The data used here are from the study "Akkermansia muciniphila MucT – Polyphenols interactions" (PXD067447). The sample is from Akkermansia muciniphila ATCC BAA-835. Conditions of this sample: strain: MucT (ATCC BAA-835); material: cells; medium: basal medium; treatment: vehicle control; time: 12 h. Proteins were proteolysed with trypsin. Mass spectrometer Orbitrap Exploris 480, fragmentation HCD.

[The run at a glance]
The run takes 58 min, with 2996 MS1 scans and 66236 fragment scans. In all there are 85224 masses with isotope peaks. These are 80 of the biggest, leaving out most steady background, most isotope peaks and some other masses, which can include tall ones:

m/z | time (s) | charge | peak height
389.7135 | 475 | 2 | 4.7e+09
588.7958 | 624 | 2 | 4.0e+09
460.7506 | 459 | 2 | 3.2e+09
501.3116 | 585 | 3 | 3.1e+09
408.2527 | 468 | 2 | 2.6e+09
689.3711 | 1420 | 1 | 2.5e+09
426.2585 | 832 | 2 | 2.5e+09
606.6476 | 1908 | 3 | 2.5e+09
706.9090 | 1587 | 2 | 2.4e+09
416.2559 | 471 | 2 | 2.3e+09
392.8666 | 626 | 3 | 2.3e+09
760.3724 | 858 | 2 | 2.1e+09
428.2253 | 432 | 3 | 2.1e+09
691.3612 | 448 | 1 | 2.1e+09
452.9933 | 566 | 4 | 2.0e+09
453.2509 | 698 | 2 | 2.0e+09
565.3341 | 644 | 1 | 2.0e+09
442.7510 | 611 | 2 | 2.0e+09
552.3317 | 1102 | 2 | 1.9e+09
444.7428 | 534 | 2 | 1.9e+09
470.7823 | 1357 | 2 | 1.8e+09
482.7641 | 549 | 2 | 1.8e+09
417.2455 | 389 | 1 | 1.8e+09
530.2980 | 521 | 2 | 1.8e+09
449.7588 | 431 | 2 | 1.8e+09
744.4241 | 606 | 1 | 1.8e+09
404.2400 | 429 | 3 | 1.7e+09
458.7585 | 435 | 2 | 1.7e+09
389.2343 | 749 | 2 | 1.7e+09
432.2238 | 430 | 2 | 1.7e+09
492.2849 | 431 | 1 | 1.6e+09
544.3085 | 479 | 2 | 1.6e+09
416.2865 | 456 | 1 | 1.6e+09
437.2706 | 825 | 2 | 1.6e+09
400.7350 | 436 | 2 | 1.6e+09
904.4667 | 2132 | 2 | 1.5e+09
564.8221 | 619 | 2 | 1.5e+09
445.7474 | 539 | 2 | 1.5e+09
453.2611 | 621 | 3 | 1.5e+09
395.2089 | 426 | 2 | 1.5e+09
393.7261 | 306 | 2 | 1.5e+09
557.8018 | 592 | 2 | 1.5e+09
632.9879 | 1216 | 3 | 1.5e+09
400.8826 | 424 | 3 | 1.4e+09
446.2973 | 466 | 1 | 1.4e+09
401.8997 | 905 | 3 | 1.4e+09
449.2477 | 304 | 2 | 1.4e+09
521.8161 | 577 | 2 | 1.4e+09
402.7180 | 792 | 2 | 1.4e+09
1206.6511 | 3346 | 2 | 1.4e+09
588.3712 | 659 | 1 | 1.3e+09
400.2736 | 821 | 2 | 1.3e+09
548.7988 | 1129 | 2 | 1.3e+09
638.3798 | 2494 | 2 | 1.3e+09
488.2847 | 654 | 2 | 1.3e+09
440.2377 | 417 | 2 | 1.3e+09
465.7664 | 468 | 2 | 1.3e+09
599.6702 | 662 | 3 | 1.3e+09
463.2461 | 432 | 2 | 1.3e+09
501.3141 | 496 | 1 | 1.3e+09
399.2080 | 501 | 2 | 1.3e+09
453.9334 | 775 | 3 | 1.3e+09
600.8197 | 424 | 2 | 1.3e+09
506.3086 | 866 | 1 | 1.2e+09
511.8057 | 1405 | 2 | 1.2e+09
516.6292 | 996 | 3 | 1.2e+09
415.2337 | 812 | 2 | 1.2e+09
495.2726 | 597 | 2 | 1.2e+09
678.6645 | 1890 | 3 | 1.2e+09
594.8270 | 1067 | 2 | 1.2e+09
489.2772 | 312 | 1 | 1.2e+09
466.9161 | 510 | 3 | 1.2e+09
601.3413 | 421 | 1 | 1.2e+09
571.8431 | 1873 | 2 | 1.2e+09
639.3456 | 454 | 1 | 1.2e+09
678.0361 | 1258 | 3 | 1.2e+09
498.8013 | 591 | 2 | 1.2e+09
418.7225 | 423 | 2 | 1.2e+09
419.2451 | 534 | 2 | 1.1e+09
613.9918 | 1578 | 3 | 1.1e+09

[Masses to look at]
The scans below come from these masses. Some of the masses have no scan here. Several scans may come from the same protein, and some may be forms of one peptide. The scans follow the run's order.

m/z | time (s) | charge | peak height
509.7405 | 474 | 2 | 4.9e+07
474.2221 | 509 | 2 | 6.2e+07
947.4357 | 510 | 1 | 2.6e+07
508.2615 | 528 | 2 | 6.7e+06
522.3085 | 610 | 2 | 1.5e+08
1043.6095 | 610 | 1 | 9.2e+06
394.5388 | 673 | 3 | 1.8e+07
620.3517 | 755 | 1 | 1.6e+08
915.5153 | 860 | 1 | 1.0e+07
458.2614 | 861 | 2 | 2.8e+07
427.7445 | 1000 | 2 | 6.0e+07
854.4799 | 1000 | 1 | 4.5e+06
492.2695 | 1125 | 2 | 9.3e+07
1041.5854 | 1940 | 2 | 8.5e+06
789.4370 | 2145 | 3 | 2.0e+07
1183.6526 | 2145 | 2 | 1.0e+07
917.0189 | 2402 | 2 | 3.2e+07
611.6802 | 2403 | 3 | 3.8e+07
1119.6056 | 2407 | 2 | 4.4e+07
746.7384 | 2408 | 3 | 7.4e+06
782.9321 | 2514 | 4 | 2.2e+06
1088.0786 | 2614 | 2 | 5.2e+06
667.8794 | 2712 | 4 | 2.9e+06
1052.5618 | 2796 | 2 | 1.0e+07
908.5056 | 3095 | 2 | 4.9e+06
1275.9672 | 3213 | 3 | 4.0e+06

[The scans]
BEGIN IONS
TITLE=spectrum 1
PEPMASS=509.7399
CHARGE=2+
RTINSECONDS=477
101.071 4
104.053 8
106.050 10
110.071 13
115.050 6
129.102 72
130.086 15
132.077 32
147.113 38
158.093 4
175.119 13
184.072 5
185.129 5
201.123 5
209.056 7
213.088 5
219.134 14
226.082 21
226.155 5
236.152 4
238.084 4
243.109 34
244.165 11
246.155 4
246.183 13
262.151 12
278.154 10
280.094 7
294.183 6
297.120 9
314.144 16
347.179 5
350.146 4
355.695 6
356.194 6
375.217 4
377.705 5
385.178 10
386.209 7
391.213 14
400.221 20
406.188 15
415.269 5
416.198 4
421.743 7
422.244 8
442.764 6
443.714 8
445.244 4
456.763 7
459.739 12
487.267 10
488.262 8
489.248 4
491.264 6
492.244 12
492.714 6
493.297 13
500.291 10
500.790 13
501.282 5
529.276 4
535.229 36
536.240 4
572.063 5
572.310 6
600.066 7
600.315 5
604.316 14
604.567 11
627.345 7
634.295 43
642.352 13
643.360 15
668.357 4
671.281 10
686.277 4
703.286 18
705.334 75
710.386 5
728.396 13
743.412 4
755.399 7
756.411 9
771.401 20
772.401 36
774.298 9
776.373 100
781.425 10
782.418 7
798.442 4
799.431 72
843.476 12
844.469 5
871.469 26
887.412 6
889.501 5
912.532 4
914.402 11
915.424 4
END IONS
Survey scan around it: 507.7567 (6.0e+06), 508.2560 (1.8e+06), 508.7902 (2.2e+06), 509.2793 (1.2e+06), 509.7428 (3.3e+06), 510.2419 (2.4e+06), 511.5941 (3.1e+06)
Fragment annotation:
m/z 175.12: y1
m/z 406.19: y3
m/z 535.23: y4
m/z 634.30: y5
m/z 705.33: y6
m/z 776.37: y7
m/z 243.11: b2
m/z 314.14: b3
m/z 385.18: b4
m/z 158.09: y1-17
m/z 887.41: y8-17
m/z 443.71: y8-18^2
m/z 226.08: b2-17
m/z 297.12: b3-17
m/z 101.07: imm. Q
Proposed peptide: NQAAVEC[+71.0371]GR
Reliability: medium
From: Beta sliding clamp (Amuc_0816, B2UQB4), if the peptide is right

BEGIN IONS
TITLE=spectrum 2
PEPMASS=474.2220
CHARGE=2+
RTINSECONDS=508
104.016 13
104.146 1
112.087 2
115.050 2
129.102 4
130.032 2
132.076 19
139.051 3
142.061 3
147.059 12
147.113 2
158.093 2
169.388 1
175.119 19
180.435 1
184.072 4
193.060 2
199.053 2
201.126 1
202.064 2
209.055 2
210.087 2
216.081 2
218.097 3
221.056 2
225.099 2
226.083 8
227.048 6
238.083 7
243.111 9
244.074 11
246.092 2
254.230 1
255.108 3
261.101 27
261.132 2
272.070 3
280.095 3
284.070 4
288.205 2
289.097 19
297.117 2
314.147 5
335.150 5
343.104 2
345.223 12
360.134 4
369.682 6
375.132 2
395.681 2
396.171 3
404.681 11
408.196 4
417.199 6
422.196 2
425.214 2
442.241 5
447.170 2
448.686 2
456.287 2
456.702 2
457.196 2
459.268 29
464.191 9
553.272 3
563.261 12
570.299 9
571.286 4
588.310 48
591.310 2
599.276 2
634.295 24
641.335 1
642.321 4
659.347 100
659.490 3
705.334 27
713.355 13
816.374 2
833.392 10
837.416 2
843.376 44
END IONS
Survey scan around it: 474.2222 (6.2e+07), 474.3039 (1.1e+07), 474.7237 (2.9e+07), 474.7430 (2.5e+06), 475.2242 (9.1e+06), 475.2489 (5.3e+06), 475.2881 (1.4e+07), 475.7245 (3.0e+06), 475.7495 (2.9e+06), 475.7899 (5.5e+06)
Fragment annotation:
m/z 175.12: y1
m/z 335.15: y3
m/z 464.19: y4
m/z 563.26: y5
m/z 634.30: y6
m/z 705.33: y7
m/z 833.39: y8
m/z 417.20: y8^2
m/z 243.11: b2
m/z 314.15: b3
m/z 158.09: y1-17
m/z 447.17: y4-17
m/z 816.37: y8-17
m/z 408.20: y8-18^2
m/z 225.10: b2-18
m/z 226.08: b2-17
m/z 297.12: b3-17
m/z 112.09: imm. R-17
Proposed peptide: NQAAVECGR
Reliability: high
From: Beta sliding clamp (Amuc_0816, B2UQB4)

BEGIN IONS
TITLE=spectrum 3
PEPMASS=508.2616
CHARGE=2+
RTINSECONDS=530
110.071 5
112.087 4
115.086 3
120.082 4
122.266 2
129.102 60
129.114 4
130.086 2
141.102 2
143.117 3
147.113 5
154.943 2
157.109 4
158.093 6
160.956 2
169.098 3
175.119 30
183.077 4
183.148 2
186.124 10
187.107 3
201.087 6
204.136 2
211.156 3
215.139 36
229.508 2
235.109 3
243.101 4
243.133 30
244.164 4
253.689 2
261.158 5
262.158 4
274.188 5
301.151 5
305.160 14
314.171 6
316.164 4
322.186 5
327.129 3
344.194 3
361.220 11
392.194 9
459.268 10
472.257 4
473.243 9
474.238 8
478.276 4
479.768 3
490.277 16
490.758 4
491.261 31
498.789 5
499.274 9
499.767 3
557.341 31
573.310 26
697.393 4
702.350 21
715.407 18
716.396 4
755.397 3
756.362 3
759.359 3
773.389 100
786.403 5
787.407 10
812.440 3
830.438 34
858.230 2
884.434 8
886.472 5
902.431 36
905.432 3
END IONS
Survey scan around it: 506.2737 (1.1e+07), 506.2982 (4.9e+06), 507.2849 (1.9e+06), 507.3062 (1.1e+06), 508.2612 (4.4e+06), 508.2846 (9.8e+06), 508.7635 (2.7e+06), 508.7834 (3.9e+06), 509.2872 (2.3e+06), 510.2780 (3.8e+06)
Fragment annotation:
m/z 175.12: y1
m/z 274.19: y2
m/z 459.27: y4
m/z 573.31: y5
m/z 702.35: y6
m/z 773.39: y7
m/z 902.43: y8
m/z 243.13: b2
m/z 314.17: b3
m/z 157.11: y1-18
m/z 158.09: y1-17
m/z 756.36: y7-17
m/z 215.14: a2
m/z 183.08: EA-18 internal
m/z 201.09: EA internal
m/z 112.09: imm. R-17
m/z 129.11: imm. R
Proposed peptide: IEAENGQVR
Reliability: high
From: Beta sliding clamp (Amuc_0816, B2UQB4)
Probably co-isolated: GKDGTPLTAR, 2+, precursor 508.28. Ions: b2 186.12, b3 301.15, y5 557.34, y7 715.41, y8 830.44

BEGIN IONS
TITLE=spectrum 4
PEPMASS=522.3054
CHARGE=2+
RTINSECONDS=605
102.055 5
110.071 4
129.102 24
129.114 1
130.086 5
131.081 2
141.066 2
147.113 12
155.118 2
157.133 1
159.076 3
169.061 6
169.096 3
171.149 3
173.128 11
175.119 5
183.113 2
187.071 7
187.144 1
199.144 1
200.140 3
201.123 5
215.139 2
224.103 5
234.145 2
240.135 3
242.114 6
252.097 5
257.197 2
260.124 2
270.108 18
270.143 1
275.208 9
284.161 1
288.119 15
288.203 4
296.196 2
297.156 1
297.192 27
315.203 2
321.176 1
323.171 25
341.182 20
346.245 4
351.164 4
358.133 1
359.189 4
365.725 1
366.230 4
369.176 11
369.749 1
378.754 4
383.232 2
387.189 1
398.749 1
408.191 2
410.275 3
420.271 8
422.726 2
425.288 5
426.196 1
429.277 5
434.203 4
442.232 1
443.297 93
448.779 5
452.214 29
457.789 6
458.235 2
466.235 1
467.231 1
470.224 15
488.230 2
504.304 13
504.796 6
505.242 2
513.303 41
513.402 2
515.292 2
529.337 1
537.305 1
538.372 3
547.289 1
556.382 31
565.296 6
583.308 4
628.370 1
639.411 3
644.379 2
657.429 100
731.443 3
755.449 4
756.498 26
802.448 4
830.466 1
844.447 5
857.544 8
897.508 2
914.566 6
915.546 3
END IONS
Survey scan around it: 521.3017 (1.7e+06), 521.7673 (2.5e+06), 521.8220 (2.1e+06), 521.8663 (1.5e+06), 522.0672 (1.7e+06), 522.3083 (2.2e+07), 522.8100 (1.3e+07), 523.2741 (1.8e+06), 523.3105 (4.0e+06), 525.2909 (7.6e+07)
Fragment annotation:
m/z 147.11: y1
m/z 275.21: y2
m/z 346.25: y3
m/z 443.30: y4
m/z 556.38: y5
m/z 657.43: y6
m/z 756.50: y7
m/z 378.75: y7^2
m/z 857.54: y8
m/z 429.28: y8^2
m/z 914.57: y9
m/z 457.79: y9^2
m/z 187.07: b2
m/z 288.12: b3
m/z 387.19: b4
m/z 488.23: b5
m/z 897.51: b9
m/z 129.10: y1-18
m/z 130.09: y1-17
m/z 257.20: y2-18
m/z 425.29: y4-18
m/z 369.75: y7-18^2
m/z 420.27: y8-18^2
m/z 448.78: y9-18^2
m/z 169.06: b2-18
m/z 270.11: b3-18
m/z 369.18: b4-18
m/z 470.22: b5-18
m/z 583.31: b6-18
m/z 102.06: a1
m/z 159.08: a2
m/z 260.12: a3
m/z 359.19: a4
m/z 513.30: prec-18^2
m/z 169.10: PA internal
m/z 173.13: TV-28 internal
m/z 183.11: TV-18 internal
m/z 187.14: TL-28 internal
m/z 200.14: AK internal
m/z 201.12: TV internal
m/z 215.14: TL internal
m/z 297.19: PAK internal
m/z 383.23: TLPA internal
m/z 410.28: LPAK internal
Proposed peptide: EGTVTLPAKK
Reliability: fairly high
From: Beta sliding clamp (Amuc_0816, B2UQB4)

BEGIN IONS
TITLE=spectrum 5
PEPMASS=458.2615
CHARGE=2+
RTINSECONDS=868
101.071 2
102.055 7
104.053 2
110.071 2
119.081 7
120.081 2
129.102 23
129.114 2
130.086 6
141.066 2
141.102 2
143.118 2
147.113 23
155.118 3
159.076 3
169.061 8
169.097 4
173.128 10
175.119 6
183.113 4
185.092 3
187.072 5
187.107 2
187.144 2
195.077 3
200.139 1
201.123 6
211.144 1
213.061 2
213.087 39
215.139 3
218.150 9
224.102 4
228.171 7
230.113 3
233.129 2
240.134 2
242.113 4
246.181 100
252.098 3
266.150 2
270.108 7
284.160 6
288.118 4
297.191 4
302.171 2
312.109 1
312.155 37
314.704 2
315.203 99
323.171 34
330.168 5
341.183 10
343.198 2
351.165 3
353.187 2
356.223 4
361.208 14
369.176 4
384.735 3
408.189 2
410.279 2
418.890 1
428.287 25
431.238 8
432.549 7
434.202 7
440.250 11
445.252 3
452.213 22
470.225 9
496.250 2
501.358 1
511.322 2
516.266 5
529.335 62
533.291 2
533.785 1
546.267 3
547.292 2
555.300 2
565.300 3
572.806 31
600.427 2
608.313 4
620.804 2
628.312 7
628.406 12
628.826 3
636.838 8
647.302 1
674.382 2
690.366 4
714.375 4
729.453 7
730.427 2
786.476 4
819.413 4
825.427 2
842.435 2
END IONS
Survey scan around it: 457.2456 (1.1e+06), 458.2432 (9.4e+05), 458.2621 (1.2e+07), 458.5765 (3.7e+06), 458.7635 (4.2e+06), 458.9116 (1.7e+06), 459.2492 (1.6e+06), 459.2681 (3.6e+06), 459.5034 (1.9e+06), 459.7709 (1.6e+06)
Against scan 4, the neutral mass is about 128.09 Da lighter. The peaks in common include that scan's b2, b3 and y1. Moved by the same mass, divided by the ion's charge: scan 4's y4 to 315.20 (y3 here), y5 to 428.29 (y4 here), y6 to 529.34 (y5 here), y7 to 628.41 (y6 here), y7^2 to 314.70 (y6^2 here).
Fragment annotation:
m/z 147.11: y1
m/z 218.15: y2
m/z 315.20: y3
m/z 428.29: y4
m/z 529.34: y5
m/z 628.41: y6
m/z 314.70: y6^2
m/z 729.45: y7
m/z 786.48: y8
m/z 187.07: b2
m/z 288.12: b3
m/z 129.10: y1-18
m/z 130.09: y1-17
m/z 200.14: y2-18
m/z 201.12: y2-17
m/z 297.19: y3-18
m/z 410.28: y4-18
m/z 511.32: y5-18
m/z 356.22: y7-18^2
m/z 384.74: y8-18^2
m/z 169.06: b2-18
m/z 270.11: b3-18
m/z 369.18: b4-18
m/z 470.23: b5-18
m/z 102.06: a1
m/z 159.08: a2
m/z 284.16: TVT-18 internal
m/z 302.17: TVT internal
Proposed peptide: EGTVTLPAK
Reliability: high
From: Beta sliding clamp (Amuc_0816, B2UQB4)

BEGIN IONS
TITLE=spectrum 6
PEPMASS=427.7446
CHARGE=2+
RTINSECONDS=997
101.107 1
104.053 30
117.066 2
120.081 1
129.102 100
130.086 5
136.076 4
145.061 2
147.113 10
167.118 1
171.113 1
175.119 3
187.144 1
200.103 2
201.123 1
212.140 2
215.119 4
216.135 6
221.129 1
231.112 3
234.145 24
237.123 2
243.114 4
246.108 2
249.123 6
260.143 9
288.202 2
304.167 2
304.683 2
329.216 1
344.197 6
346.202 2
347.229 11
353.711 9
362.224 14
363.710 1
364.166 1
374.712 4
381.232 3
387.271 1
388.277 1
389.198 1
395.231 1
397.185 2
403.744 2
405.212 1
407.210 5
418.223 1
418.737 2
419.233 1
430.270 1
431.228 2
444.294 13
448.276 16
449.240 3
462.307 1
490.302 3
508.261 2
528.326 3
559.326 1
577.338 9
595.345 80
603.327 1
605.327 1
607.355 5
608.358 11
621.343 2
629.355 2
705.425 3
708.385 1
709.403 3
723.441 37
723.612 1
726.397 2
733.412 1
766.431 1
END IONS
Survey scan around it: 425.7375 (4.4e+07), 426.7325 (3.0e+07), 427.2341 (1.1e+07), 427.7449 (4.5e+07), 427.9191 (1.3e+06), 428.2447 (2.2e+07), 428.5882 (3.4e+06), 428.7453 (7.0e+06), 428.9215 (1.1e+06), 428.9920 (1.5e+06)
Fragment annotation:
m/z 147.11: y1
m/z 234.15: y2
m/z 347.23: y3
m/z 448.28: y4
m/z 595.35: y5
m/z 723.44: y6
m/z 362.22: y6^2
m/z 260.14: b2
m/z 407.21: b3
m/z 508.26: b4
m/z 621.34: b5
m/z 129.10: y1-18
m/z 130.09: y1-17
m/z 216.14: y2-18
m/z 329.22: y3-18
m/z 430.27: y4-18
m/z 577.34: y5-18
m/z 705.43: y6-18
m/z 353.71: y6-17^2
m/z 243.11: b2-17
m/z 389.20: b3-18
m/z 603.33: b5-18
m/z 418.74: prec-18^2
m/z 419.23: prec-17^2
m/z 201.12: IS internal
m/z 221.13: FT-28 internal
m/z 231.11: FT-18 internal
m/z 249.12: FT internal
m/z 449.24: FTIS internal
m/z 490.30: KFTI internal
m/z 101.11: imm. K
m/z 104.05: imm. M
m/z 120.08: imm. F
Proposed peptide: MKFTISK
Reliability: high
From: Beta sliding clamp (Amuc_0816, B2UQB4)

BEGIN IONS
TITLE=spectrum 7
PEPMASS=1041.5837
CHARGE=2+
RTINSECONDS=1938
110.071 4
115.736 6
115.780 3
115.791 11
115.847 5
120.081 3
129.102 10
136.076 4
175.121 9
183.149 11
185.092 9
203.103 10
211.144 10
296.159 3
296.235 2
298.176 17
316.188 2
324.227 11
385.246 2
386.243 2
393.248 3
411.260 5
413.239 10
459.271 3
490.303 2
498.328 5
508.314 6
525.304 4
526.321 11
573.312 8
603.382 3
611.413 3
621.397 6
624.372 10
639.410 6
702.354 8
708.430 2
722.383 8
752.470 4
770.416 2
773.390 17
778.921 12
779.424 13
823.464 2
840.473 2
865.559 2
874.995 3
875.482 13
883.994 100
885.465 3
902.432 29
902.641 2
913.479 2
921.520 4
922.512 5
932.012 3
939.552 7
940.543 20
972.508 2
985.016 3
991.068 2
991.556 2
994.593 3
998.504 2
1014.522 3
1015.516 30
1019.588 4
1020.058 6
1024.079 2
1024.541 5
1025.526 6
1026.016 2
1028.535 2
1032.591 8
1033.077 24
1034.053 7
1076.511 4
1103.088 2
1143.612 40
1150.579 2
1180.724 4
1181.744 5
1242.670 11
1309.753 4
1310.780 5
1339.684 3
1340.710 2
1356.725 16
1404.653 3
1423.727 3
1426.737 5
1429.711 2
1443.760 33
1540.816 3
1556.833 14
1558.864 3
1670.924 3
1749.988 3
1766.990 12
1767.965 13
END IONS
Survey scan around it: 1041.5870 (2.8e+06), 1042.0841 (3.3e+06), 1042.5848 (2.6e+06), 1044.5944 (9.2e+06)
Compared with scan 3, this peptide measures about 1066.64 Da heavier. The peaks in common include scan 3's y1, y4, y5, y6, y7 and y8.
Fragment annotation:
m/z 175.12: y1
m/z 459.27: y4
m/z 573.31: y5
m/z 702.35: y6
m/z 773.39: y7
m/z 902.43: y8
m/z 1015.52: y9
m/z 1143.61: y10
m/z 1242.67: y11
m/z 1356.73: y12
m/z 1443.76: y13
m/z 722.38: y13^2
m/z 1556.83: y14
m/z 778.92: y14^2
m/z 1766.99: y16
m/z 883.99: y16^2
m/z 940.54: y17^2
m/z 991.07: y18^2
m/z 203.10: b2
m/z 316.19: b3
m/z 413.24: b4
m/z 526.32: b5
m/z 639.41: b6
m/z 840.47: b8
m/z 939.55: b9
m/z 1180.72: b11
m/z 998.50: y9-17
m/z 1339.68: y12-17
m/z 1426.74: y13-17
m/z 770.42: y14-17^2
m/z 875.00: y16-18^2
m/z 875.48: y16-17^2
m/z 932.01: y17-17^2
m/z 185.09: b2-18
m/z 298.18: b3-18
m/z 508.31: b5-18
m/z 621.40: b6-18
m/z 708.43: b7-18
m/z 823.46: b8-17
m/z 922.51: b9-17
m/z 385.25: a4
m/z 498.33: a5
m/z 611.41: a6
m/z 1032.59: prec-18^2
m/z 1033.08: prec-17^2
m/z 183.15: LP-28 internal
m/z 211.14: LP internal
m/z 324.23: LPI internal
m/z 411.26: PILS internal
m/z 525.30: PILSN internal
m/z 624.37: PILSNV internal
m/z 779.42: y14^2 iso1
Proposed peptide: TTLPILSNVKIEAENGQVR
Reliability: high
From: Beta sliding clamp (Amuc_0816, B2UQB4)

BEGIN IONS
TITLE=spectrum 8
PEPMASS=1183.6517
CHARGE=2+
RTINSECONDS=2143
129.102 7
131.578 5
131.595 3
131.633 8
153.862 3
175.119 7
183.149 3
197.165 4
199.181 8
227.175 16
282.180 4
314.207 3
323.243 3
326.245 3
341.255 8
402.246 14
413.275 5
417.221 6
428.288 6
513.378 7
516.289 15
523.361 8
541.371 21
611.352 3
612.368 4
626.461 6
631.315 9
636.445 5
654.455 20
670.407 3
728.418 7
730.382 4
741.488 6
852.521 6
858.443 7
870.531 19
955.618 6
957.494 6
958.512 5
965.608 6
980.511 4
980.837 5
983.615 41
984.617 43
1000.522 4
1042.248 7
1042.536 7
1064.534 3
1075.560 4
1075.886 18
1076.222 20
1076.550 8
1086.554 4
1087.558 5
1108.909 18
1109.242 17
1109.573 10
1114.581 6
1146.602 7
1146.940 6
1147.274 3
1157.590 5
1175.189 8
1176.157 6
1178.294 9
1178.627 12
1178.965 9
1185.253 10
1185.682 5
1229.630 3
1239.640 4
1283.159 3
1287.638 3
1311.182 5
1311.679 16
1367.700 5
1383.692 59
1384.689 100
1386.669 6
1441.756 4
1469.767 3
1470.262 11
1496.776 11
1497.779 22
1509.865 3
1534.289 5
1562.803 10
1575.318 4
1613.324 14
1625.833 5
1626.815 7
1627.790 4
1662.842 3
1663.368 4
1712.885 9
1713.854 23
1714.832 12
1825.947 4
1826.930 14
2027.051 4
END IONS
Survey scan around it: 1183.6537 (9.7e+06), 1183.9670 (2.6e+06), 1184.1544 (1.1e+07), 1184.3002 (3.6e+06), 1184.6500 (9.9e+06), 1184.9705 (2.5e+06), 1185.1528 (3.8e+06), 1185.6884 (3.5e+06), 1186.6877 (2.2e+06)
Fragment annotation:
m/z 175.12: y1
m/z 417.22: y3
m/z 516.29: y4
m/z 631.32: y5
m/z 730.38: y6
m/z 858.44: y7
m/z 1086.55: y9
m/z 1157.59: y10
m/z 1383.69: y12
m/z 1496.78: y13
m/z 341.26: b3
m/z 428.29: b4
m/z 541.37: b5
m/z 654.46: b6
m/z 741.49: b7
m/z 870.53: b8
m/z 983.62: b9
m/z 323.24: b3-18
m/z 523.36: b5-18
m/z 636.45: b6-18
m/z 852.52: b8-18
m/z 965.61: b9-18
m/z 513.38: a5
m/z 626.46: a6
m/z 955.62: a9
m/z 314.21: SII internal
m/z 413.28: LVSI internal
m/z 984.62: b9 iso1
m/z 1087.56: y9 iso1
Proposed peptide: KLVSIISELPEAEVQVDVNQR
Reliability: high
From: Beta sliding clamp (Amuc_0816, B2UQB4)

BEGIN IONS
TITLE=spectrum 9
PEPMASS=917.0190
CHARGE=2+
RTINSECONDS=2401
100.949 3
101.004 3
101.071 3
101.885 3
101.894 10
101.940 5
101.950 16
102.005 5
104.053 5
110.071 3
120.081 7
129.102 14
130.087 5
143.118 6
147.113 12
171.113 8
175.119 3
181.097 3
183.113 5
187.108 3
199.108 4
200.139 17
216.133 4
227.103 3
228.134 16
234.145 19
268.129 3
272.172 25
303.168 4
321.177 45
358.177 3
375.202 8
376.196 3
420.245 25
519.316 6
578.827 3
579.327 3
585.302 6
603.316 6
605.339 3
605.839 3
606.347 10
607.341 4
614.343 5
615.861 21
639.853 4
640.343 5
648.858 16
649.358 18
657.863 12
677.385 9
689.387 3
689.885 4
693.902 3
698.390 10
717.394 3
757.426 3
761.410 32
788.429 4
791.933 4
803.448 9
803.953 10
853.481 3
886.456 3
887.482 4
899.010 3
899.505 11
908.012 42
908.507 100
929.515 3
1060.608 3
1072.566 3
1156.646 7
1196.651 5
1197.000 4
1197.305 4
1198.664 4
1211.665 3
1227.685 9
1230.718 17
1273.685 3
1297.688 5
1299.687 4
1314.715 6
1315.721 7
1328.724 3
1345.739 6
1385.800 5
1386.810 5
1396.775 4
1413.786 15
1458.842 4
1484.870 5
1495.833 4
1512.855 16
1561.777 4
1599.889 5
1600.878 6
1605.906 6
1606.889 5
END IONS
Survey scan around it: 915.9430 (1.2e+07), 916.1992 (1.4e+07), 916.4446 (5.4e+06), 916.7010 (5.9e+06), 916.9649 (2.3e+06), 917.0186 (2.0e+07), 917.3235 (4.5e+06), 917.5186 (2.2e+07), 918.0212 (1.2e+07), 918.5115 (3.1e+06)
Fragment annotation:
m/z 147.11: y1
m/z 234.15: y2
m/z 321.18: y3
m/z 420.25: y4
m/z 519.32: y5
m/z 606.35: y6
m/z 677.39: y7
m/z 1060.61: y10
m/z 1230.72: y12
m/z 615.86: y12^2
m/z 1345.74: y13
m/z 1605.91: y15
m/z 803.45: y15^2
m/z 228.13: b2
m/z 375.20: b3
m/z 603.32: b5
m/z 929.52: b8
m/z 1156.65: b10
m/z 578.83: b10^2
m/z 1227.69: b11
m/z 614.34: b11^2
m/z 1314.72: b12
m/z 657.86: b12^2
m/z 1413.79: b13
m/z 1512.86: b14
m/z 1599.89: b15
m/z 129.10: y1-18
m/z 130.09: y1-17
m/z 216.13: y2-18
m/z 303.17: y3-18
m/z 887.48: y9-17
m/z 1328.72: y13-17
m/z 358.18: b3-17
m/z 585.30: b5-18
m/z 605.34: b11-18^2
m/z 605.84: b11-17^2
m/z 1297.69: b12-17
m/z 648.86: b12-18^2
m/z 698.39: b13-18^2
m/z 1495.83: b14-17
m/z 791.93: b15-17^2
m/z 101.07: a1
m/z 200.14: a2
m/z 908.01: prec-18^2
m/z 908.51: prec-17^2
m/z 143.12: GL-28 internal
m/z 171.11: GL internal
m/z 187.11: SV internal
m/z 120.08: imm. F
m/z 579.33: b10^2 iso1
m/z 649.36: b12-18^2 iso1
m/z 803.95: y15^2 iso1
m/z 1315.72: b12 iso1
Proposed peptide: QVFLDGLRQVASVVSSK
Reliability: high
From: Beta sliding clamp (Amuc_0816, B2UQB4)

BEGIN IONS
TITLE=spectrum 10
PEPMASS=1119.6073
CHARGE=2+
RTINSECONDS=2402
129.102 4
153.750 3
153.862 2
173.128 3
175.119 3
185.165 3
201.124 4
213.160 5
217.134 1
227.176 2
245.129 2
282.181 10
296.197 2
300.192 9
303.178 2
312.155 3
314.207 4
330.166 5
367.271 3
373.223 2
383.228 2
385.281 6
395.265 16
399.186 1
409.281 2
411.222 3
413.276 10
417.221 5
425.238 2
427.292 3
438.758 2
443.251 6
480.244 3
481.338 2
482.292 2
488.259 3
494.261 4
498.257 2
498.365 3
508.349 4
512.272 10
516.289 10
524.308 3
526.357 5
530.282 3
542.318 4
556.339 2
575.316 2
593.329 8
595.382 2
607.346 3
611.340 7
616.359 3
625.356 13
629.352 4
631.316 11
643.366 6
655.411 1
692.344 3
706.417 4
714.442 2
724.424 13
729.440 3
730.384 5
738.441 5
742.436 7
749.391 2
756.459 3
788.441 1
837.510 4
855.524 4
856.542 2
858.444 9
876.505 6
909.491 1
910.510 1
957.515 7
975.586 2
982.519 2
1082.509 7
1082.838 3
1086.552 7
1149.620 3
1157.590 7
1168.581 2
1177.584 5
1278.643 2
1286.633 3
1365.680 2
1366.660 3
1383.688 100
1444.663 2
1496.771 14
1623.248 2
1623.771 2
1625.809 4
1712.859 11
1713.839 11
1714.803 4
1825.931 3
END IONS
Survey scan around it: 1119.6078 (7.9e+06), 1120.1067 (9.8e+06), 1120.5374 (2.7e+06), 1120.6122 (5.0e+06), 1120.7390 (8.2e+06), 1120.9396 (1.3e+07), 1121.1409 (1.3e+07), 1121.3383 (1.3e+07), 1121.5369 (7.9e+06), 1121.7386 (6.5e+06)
Against scan 8, the neutral mass is about 128.09 Da lighter. The peaks in common include scan 8's y4, y5, y6, y7, y9, y10, y12 and y13. Shifted by that mass: scan 8's b3 to 213.16 (b2 here), b4 to 300.19 (b3 here), b5 to 413.28 (b4 here), b6 to 526.36 (b5 here), b8 to 742.44 (b7 here).
Fragment annotation:
m/z 175.12: y1
m/z 303.18: y2
m/z 417.22: y3
m/z 516.29: y4
m/z 631.32: y5
m/z 730.38: y6
m/z 858.44: y7
m/z 957.52: y8
m/z 1086.55: y9
m/z 1157.59: y10
m/z 1286.63: y11
m/z 1383.69: y12
m/z 692.34: y12^2
m/z 1496.77: y13
m/z 1625.81: y14
m/z 1712.86: y15
m/z 1825.93: y16
m/z 213.16: b2
m/z 300.19: b3
m/z 413.28: b4
m/z 526.36: b5
m/z 742.44: b7
m/z 855.52: b8
m/z 1365.68: y12-18
m/z 1366.66: y12-17
m/z 282.18: b3-18
m/z 395.27: b4-18
m/z 508.35: b5-18
m/z 595.38: b6-18
m/z 724.42: b7-18
m/z 837.51: b8-18
m/z 185.17: a2
m/z 385.28: a4
m/z 498.37: a5
m/z 714.44: a7
m/z 173.13: SI-28 internal
m/z 201.12: SI internal
m/z 227.18: II internal
m/z 296.20: SII-18 internal
m/z 312.16: ISE-18 internal
m/z 314.21: SII internal
m/z 330.17: ISE internal
m/z 411.22: LPEA internal
m/z 443.25: IISE internal
Proposed peptide: LVSIISELPEAEVQVDVNQR
Reliability: high
From: Beta sliding clamp (Amuc_0816, B2UQB4)

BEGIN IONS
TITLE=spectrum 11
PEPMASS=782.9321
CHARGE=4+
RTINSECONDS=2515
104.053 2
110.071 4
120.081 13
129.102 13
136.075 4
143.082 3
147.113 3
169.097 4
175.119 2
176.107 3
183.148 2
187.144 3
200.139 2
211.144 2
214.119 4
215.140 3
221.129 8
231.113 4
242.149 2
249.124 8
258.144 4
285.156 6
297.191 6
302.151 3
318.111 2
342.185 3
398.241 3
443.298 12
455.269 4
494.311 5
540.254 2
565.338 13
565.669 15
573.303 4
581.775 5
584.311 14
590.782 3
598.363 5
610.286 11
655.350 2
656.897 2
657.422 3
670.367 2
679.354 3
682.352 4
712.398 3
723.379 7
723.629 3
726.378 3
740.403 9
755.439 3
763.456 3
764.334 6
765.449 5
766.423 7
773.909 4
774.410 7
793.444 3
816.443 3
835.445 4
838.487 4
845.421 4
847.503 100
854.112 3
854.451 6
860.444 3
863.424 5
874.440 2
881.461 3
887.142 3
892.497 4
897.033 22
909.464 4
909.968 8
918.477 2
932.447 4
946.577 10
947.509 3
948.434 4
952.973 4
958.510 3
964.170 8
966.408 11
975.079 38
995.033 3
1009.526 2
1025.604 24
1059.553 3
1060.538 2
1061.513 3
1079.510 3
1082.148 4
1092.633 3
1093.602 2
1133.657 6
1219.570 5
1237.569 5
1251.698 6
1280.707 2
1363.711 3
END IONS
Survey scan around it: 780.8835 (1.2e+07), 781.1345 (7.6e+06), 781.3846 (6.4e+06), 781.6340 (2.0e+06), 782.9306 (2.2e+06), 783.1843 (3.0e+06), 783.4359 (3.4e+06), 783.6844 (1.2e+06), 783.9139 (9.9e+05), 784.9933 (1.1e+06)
Compared with scan 4, this peptide measures about 2085.10 Da heavier. The peaks in common include that scan's y1, y4 and y6.
Fragment annotation:
m/z 147.11: y1
m/z 443.30: y4
m/z 657.42: y6
m/z 656.90: y12^2
m/z 763.46: y14^2
m/z 847.50: y16^2
m/z 565.34: y16^3
m/z 897.03: y17^2
m/z 598.36: y17^3
m/z 946.58: y18^2
m/z 975.08: y19^2
m/z 1025.60: y20^2
m/z 1082.15: y21^2
m/z 1133.66: y22^2
m/z 249.12: b2
m/z 764.33: b7
m/z 863.42: b8
m/z 966.41: b9
m/z 1079.51: b10
m/z 1237.57: b12
m/z 129.10: y1-18
m/z 838.49: y16-18^2
m/z 231.11: b2-18
m/z 302.15: b3-18
m/z 1061.51: b10-18
m/z 1219.57: b12-18
m/z 221.13: a2
m/z 169.10: PA internal
m/z 183.15: LP-28 internal
m/z 187.14: IT-28 internal
m/z 200.14: AK internal
m/z 211.14: LP internal
m/z 214.12: NV internal
m/z 215.14: IT internal
m/z 258.14: TGV internal
m/z 285.16: ANV internal
m/z 297.19: PAK internal
m/z 318.11: DVC internal
m/z 398.24: ANVL internal
m/z 120.08: imm. F
m/z 565.67: y16^3 iso1
Proposed peptide: FTATDLDVCITGVVPANVLREGTVTLPAKK
Reliability: fairly high
From: Beta sliding clamp (Amuc_0816, B2UQB4)

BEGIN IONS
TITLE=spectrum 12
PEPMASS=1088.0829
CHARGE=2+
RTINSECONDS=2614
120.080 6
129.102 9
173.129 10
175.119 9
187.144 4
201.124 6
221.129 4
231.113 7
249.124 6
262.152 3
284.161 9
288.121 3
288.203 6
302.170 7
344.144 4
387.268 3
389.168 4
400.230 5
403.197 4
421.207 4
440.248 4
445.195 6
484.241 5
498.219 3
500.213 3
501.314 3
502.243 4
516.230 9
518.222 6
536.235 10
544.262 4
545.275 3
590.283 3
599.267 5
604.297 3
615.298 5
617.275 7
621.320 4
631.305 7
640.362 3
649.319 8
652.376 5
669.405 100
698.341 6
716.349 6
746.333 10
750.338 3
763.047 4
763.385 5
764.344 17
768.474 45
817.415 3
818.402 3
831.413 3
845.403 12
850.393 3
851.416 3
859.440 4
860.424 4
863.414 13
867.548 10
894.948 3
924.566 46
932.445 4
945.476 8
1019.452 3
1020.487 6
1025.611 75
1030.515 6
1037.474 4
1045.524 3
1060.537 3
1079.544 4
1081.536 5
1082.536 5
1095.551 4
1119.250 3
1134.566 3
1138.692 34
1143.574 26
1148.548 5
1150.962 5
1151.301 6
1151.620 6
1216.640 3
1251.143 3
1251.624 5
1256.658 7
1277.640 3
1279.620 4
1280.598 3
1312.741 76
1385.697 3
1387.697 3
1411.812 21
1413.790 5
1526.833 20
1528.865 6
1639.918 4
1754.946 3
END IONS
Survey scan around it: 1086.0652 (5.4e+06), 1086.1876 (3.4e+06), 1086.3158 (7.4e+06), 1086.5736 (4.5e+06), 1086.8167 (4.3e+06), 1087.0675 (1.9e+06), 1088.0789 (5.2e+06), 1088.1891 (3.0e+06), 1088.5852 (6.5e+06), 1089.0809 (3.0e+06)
Compared with scan 11, the neutral mass is about 953.55 Da lighter. The peaks in common include that scan's b2, b7 and b8.
Fragment annotation:
m/z 175.12: y1
m/z 288.20: y2
m/z 387.27: y3
m/z 501.31: y4
m/z 669.41: y6
m/z 768.47: y7
m/z 867.55: y8
m/z 924.57: y9
m/z 1025.61: y10
m/z 1138.69: y11
m/z 1312.74: y12
m/z 1411.81: y13
m/z 1526.83: y14
m/z 1639.92: y15
m/z 1754.95: y16
m/z 249.12: b2
m/z 421.21: b4
m/z 536.24: b5
m/z 649.32: b6
m/z 764.34: b7
m/z 863.41: b8
m/z 652.38: y6-17
m/z 231.11: b2-18
m/z 403.20: b4-18
m/z 518.22: b5-18
m/z 631.31: b6-18
m/z 746.33: b7-18
m/z 845.40: b8-18
m/z 1019.45: b9-18
m/z 221.13: a2
m/z 621.32: a6
m/z 288.12: ATD internal
m/z 344.14: DLD internal
m/z 389.17: TATD internal
m/z 445.20: TDLD internal
m/z 120.08: imm. F
Proposed peptide: FTATDLDVC[+71.0371]ITGVVPANVLR
Reliability: fairly high
From: Beta sliding clamp (Amuc_0816, B2UQB4)

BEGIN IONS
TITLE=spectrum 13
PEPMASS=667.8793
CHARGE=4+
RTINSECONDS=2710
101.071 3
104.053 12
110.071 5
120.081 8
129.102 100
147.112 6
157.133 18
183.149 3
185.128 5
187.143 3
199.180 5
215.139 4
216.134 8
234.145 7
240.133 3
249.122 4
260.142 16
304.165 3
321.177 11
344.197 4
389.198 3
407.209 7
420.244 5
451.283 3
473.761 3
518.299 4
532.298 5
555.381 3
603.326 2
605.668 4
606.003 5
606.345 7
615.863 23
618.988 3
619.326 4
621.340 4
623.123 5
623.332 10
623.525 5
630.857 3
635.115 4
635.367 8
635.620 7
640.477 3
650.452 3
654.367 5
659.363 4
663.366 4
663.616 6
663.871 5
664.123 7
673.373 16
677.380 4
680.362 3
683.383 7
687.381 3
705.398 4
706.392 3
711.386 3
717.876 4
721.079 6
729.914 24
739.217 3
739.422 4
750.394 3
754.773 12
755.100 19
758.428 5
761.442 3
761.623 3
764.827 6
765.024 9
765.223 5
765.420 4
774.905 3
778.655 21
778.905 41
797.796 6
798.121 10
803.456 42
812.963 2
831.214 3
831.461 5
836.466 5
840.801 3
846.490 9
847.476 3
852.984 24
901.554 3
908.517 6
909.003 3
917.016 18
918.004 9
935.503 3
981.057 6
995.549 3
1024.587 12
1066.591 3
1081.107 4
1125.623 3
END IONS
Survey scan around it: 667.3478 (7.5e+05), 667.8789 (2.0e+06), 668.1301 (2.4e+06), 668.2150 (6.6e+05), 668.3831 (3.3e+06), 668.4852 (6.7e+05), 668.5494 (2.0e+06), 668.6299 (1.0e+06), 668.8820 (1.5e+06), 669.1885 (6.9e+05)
Relative to scan 9, this peptide measures about 835.46 Da heavier. Recurring here: scan 9's y1, y2, y3, y4, y6, y7, y12^2 and y15^2.
Fragment annotation:
m/z 147.11: y1
m/z 234.15: y2
m/z 321.18: y3
m/z 420.24: y4
m/z 606.35: y6
m/z 677.38: y7
m/z 615.86: y12^2
m/z 673.37: y13^2
m/z 729.91: y14^2
m/z 803.46: y15^2
m/z 852.98: y16^2
m/z 917.02: y17^2
m/z 981.06: y18^2
m/z 654.37: y18^3
m/z 1024.59: y19^2
m/z 683.38: y19^3
m/z 1081.11: y20^2
m/z 721.08: y20^3
m/z 754.77: y21^3
m/z 846.49: y23^3
m/z 635.12: y23^4
m/z 260.14: b2
m/z 407.21: b3
m/z 621.34: b5
m/z 836.47: b7
m/z 532.30: b9^2
m/z 129.10: y1-18
m/z 216.13: y2-18
m/z 659.36: y7-18
m/z 758.43: y8-18
m/z 908.52: y17-17^2
m/z 389.20: b3-18
m/z 603.33: b5-18
m/z 473.76: b8-18^2
m/z 711.39: b12-17^2
m/z 1066.59: b19-18^2
m/z 663.37: prec-18^4
m/z 663.62: prec-17^4
m/z 187.14: TI-28 internal
m/z 215.14: TI internal
m/z 249.12: FT internal
m/z 101.07: imm. Q
m/z 104.05: imm. M
m/z 120.08: imm. F
m/z 635.37: y23^4 iso1
m/z 635.62: y23^4 iso2
m/z 663.87: prec-17^4 iso1
m/z 664.12: prec-17^4 iso2
m/z 755.10: y21^3 iso1
Proposed peptide: MKFTISKQVFLDGLRQVASVVSSK
Reliability: high
From: Beta sliding clamp (Amuc_0816, B2UQB4)

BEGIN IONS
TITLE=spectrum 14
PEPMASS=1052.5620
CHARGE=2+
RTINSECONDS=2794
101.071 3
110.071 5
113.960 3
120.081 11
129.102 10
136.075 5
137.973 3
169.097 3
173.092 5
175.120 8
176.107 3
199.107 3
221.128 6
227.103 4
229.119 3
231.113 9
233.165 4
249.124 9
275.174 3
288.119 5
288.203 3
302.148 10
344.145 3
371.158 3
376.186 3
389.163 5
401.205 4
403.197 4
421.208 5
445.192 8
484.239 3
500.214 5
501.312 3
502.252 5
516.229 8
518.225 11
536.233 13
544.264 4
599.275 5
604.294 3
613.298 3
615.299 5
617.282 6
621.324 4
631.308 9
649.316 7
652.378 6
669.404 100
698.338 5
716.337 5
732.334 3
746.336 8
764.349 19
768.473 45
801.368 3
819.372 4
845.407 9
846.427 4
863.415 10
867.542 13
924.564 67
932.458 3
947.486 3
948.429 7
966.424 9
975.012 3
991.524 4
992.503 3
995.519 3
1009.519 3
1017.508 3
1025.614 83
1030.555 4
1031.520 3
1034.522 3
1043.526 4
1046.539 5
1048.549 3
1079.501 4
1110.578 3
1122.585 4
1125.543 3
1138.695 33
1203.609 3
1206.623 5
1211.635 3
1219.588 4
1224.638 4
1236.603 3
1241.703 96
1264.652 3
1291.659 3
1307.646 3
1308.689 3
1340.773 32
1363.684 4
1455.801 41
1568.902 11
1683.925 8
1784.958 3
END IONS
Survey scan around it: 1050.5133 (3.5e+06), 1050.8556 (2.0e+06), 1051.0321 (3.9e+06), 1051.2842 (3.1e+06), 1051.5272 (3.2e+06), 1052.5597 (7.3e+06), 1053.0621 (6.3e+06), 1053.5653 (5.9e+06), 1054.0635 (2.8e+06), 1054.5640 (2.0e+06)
Relative to scan 12, the neutral mass is about 71.04 Da lighter. The peaks in common include scan 12's y2, y4, y6, y7, y8, y9, y10 and y11. Moved by the same mass: scan 12's y12 to 1241.70, y13 to 1340.77, y14 to 1455.80, y16 to 1683.93.
Fragment annotation:
m/z 175.12: y1
m/z 288.20: y2
m/z 501.31: y4
m/z 669.40: y6
m/z 768.47: y7
m/z 867.54: y8
m/z 924.56: y9
m/z 1025.61: y10
m/z 1138.70: y11
m/z 1241.70: y12
m/z 1340.77: y13
m/z 1455.80: y14
m/z 1683.93: y16
m/z 1784.96: y17
m/z 249.12: b2
m/z 421.21: b4
m/z 536.23: b5
m/z 649.32: b6
m/z 764.35: b7
m/z 863.42: b8
m/z 966.42: b9
m/z 1079.50: b10
m/z 652.38: y6-17
m/z 231.11: b2-18
m/z 302.15: b3-18
m/z 403.20: b4-18
m/z 518.23: b5-18
m/z 631.31: b6-18
m/z 746.34: b7-18
m/z 845.41: b8-18
m/z 221.13: a2
m/z 621.32: a6
m/z 169.10: PA internal
m/z 173.09: TA internal
m/z 229.12: DL internal
m/z 288.12: ATD internal
m/z 344.15: DLD internal
m/z 401.21: ATDL internal
m/z 445.19: TDLD internal
m/z 120.08: imm. F
Proposed peptide: FTATDLDVCITGVVPANVLR
Reliability: high
From: Beta sliding clamp (Amuc_0816, B2UQB4)

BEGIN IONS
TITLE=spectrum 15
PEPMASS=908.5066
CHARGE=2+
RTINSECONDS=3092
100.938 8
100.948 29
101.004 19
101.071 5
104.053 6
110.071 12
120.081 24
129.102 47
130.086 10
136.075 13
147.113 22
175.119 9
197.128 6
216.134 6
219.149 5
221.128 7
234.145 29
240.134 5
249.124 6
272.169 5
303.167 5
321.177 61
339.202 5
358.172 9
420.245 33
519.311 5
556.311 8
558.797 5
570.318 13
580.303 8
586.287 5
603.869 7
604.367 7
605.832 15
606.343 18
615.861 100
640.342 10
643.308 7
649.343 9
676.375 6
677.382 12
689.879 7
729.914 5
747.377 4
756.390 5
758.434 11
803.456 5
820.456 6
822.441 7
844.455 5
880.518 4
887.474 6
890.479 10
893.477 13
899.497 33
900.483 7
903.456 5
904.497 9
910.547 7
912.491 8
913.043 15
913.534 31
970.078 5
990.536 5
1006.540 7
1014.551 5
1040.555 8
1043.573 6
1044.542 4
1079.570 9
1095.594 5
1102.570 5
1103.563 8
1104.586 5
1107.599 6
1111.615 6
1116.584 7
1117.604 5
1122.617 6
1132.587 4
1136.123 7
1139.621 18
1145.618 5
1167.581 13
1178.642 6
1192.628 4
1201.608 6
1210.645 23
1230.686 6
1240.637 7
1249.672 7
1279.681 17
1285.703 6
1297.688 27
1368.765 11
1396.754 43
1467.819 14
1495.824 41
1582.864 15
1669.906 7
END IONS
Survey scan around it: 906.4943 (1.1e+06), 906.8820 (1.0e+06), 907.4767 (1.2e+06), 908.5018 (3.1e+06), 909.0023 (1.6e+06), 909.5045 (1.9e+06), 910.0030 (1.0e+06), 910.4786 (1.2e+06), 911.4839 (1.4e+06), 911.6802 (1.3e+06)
Relative to scan 9, the neutral mass is about 17.02 Da lighter. Recurring here: that scan's y2, y3, y4, y5, y6, y7, y12^2 and y15^2. Shifted by that mass, divided by the ion's charge: scan 9's b3 to 358.17, b5 to 586.29, b8 to 912.49, b10 to 1139.62, b10^2 to 570.32.
Fragment annotation:
m/z 147.11: y1
m/z 234.15: y2
m/z 321.18: y3
m/z 420.25: y4
m/z 519.31: y5
m/z 606.34: y6
m/z 677.38: y7
m/z 904.50: y9
m/z 615.86: y12^2
m/z 729.91: y14^2
m/z 803.46: y15^2
m/z 358.17: b3
m/z 586.29: b5
m/z 643.31: b6
m/z 756.39: b7
m/z 912.49: b8
m/z 1040.56: b9
m/z 1139.62: b10
m/z 570.32: b10^2
m/z 1210.65: b11
m/z 605.83: b11^2
m/z 1297.69: b12
m/z 649.34: b12^2
m/z 1396.75: b13
m/z 1495.82: b14
m/z 1582.86: b15
m/z 1669.91: b16
m/z 129.10: y1-18
m/z 130.09: y1-17
m/z 216.13: y2-18
m/z 303.17: y3-18
m/z 758.43: y8-18
m/z 887.47: y9-17
m/z 1043.57: y10-17
m/z 1279.68: b12-18
m/z 640.34: b12-18^2
m/z 689.88: b13-18^2
m/z 1368.77: a13
m/z 899.50: prec-18^2
m/z 101.07: imm. Q
m/z 120.08: imm. F
Proposed peptide: [-17.0265]-QVFLDGLRQVASVVSSK
Reliability: high
From: Beta sliding clamp (Amuc_0816, B2UQB4)

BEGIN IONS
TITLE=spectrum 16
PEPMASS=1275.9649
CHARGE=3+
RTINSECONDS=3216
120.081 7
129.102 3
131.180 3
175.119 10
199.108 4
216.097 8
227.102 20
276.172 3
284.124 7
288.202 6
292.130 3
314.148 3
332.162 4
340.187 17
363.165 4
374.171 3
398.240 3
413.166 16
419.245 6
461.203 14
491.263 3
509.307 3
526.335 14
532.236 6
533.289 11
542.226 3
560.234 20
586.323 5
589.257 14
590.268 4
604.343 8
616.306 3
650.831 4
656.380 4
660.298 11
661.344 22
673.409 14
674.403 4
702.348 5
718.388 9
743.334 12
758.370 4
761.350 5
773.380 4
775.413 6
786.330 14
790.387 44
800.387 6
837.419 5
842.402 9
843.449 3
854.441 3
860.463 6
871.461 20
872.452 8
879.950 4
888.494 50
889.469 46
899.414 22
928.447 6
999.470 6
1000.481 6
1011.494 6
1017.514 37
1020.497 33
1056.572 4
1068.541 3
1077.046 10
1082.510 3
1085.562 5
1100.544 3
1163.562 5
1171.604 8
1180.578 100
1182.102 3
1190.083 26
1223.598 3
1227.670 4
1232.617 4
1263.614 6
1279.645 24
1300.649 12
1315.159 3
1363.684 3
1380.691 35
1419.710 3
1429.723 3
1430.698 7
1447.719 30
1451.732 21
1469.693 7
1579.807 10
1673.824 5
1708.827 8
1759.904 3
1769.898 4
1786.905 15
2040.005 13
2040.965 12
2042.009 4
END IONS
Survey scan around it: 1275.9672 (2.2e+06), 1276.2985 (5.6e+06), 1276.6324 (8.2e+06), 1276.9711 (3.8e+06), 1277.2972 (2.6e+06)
Fragment annotation:
m/z 175.12: y1
m/z 288.20: y2
m/z 419.25: y3
m/z 533.29: y4
m/z 661.34: y5
m/z 790.39: y6
m/z 889.47: y7
m/z 1017.51: y8
m/z 1180.58: y9
m/z 1279.65: y10
m/z 1380.69: y11
m/z 1451.73: y12
m/z 1579.81: y13
m/z 1708.83: y14
m/z 928.45: y15^2
m/z 2040.01: y17
m/z 1020.50: y17^2
m/z 1077.05: y18^2
m/z 1190.08: y20^2
m/z 1263.61: y21^2
m/z 1469.69: y25^2
m/z 216.10: b2
m/z 363.17: b3
m/z 491.26: b4
m/z 604.34: b5
m/z 718.39: b6
m/z 775.41: b7
m/z 888.49: b8
m/z 1056.57: b10
m/z 1171.60: b11
m/z 1300.65: b12
m/z 650.83: b12^2
m/z 1447.72: b13
m/z 1673.82: b15
m/z 837.42: b15^2
m/z 1786.91: b16
m/z 1223.60: b22^2
m/z 1000.48: y8-17
m/z 1163.56: y9-17
m/z 1363.68: y11-17
m/z 1011.49: y17-18^2
m/z 1068.54: y18-17^2
m/z 758.37: b7-17
m/z 871.46: b8-17
m/z 1429.72: b13-18
m/z 1430.70: b13-17
m/z 1769.90: b16-17
m/z 1315.16: b24-17^2
m/z 199.11: PE-28 internal
m/z 227.10: PE internal
m/z 276.17: FK internal
m/z 284.12: PAD internal
m/z 292.13: YQ internal
m/z 314.15: PSF-18 internal
m/z 332.16: PSF internal
m/z 340.19: PEL internal
m/z 374.17: EFP internal
m/z 398.24: LNGL internal
m/z 413.17: PADE internal
m/z 461.20: PSFE internal
m/z 560.23: PADEF internal
m/z 660.30: PSFEQA internal
m/z 120.08: imm. F
Proposed peptide: SQFKLNGLPADEFPELPSFEQATVYQVEQNMLR
Reliability: high
From: Beta sliding clamp (Amuc_0816, B2UQB4)

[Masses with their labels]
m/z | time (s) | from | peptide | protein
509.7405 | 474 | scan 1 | NQAAVEC[+71.0371]GR (uncertain) | Beta sliding clamp (B2UQB4), if the peptide is right
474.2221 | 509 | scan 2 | NQAAVECGR | Beta sliding clamp (B2UQB4)
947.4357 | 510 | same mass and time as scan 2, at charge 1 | NQAAVECGR | Beta sliding clamp (B2UQB4)
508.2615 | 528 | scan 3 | IEAENGQVR | Beta sliding clamp (B2UQB4)
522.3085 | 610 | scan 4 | EGTVTLPAKK | Beta sliding clamp (B2UQB4)
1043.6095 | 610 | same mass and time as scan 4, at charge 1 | EGTVTLPAKK | Beta sliding clamp (B2UQB4)
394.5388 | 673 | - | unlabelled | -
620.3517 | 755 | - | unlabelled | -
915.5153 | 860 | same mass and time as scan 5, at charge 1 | EGTVTLPAK | Beta sliding clamp (B2UQB4)
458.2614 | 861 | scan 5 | EGTVTLPAK | Beta sliding clamp (B2UQB4)
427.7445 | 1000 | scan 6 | MKFTISK | Beta sliding clamp (B2UQB4)
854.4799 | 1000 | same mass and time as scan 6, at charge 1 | MKFTISK | Beta sliding clamp (B2UQB4)
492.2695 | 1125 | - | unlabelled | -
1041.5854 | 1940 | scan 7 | TTLPILSNVKIEAENGQVR | Beta sliding clamp (B2UQB4)
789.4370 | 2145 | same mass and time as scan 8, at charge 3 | KLVSIISELPEAEVQVDVNQR | Beta sliding clamp (B2UQB4)
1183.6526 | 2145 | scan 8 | KLVSIISELPEAEVQVDVNQR | Beta sliding clamp (B2UQB4)
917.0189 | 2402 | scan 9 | QVFLDGLRQVASVVSSK | Beta sliding clamp (B2UQB4)
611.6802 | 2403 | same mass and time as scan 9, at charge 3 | QVFLDGLRQVASVVSSK | Beta sliding clamp (B2UQB4)
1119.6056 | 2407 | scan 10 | LVSIISELPEAEVQVDVNQR | Beta sliding clamp (B2UQB4)
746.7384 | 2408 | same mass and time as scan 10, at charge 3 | LVSIISELPEAEVQVDVNQR | Beta sliding clamp (B2UQB4)
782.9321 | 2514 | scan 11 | FTATDLDVCITGVVPANVLREGTVTLPAKK | Beta sliding clamp (B2UQB4)
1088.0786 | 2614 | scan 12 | FTATDLDVC[+71.0371]ITGVVPANVLR | Beta sliding clamp (B2UQB4)
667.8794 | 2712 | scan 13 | MKFTISKQVFLDGLRQVASVVSSK | Beta sliding clamp (B2UQB4)
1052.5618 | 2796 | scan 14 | FTATDLDVCITGVVPANVLR | Beta sliding clamp (B2UQB4)
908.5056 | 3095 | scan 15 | [-17.0265]-QVFLDGLRQVASVVSSK | Beta sliding clamp (B2UQB4)
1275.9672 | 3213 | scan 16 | SQFKLNGLPADEFPELPSFEQATVYQVEQNMLR | Beta sliding clamp (B2UQB4)

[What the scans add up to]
- Scans 2, 3, 4, 5, 6, 7, 8, 9, 10, 11, 12, 13, 14, 15 and 16: 13 peptides of Beta sliding clamp (Amuc_0816, B2UQB4). These scans cover residues 1-135 of its 366 residues. Scan 1 may belong here too.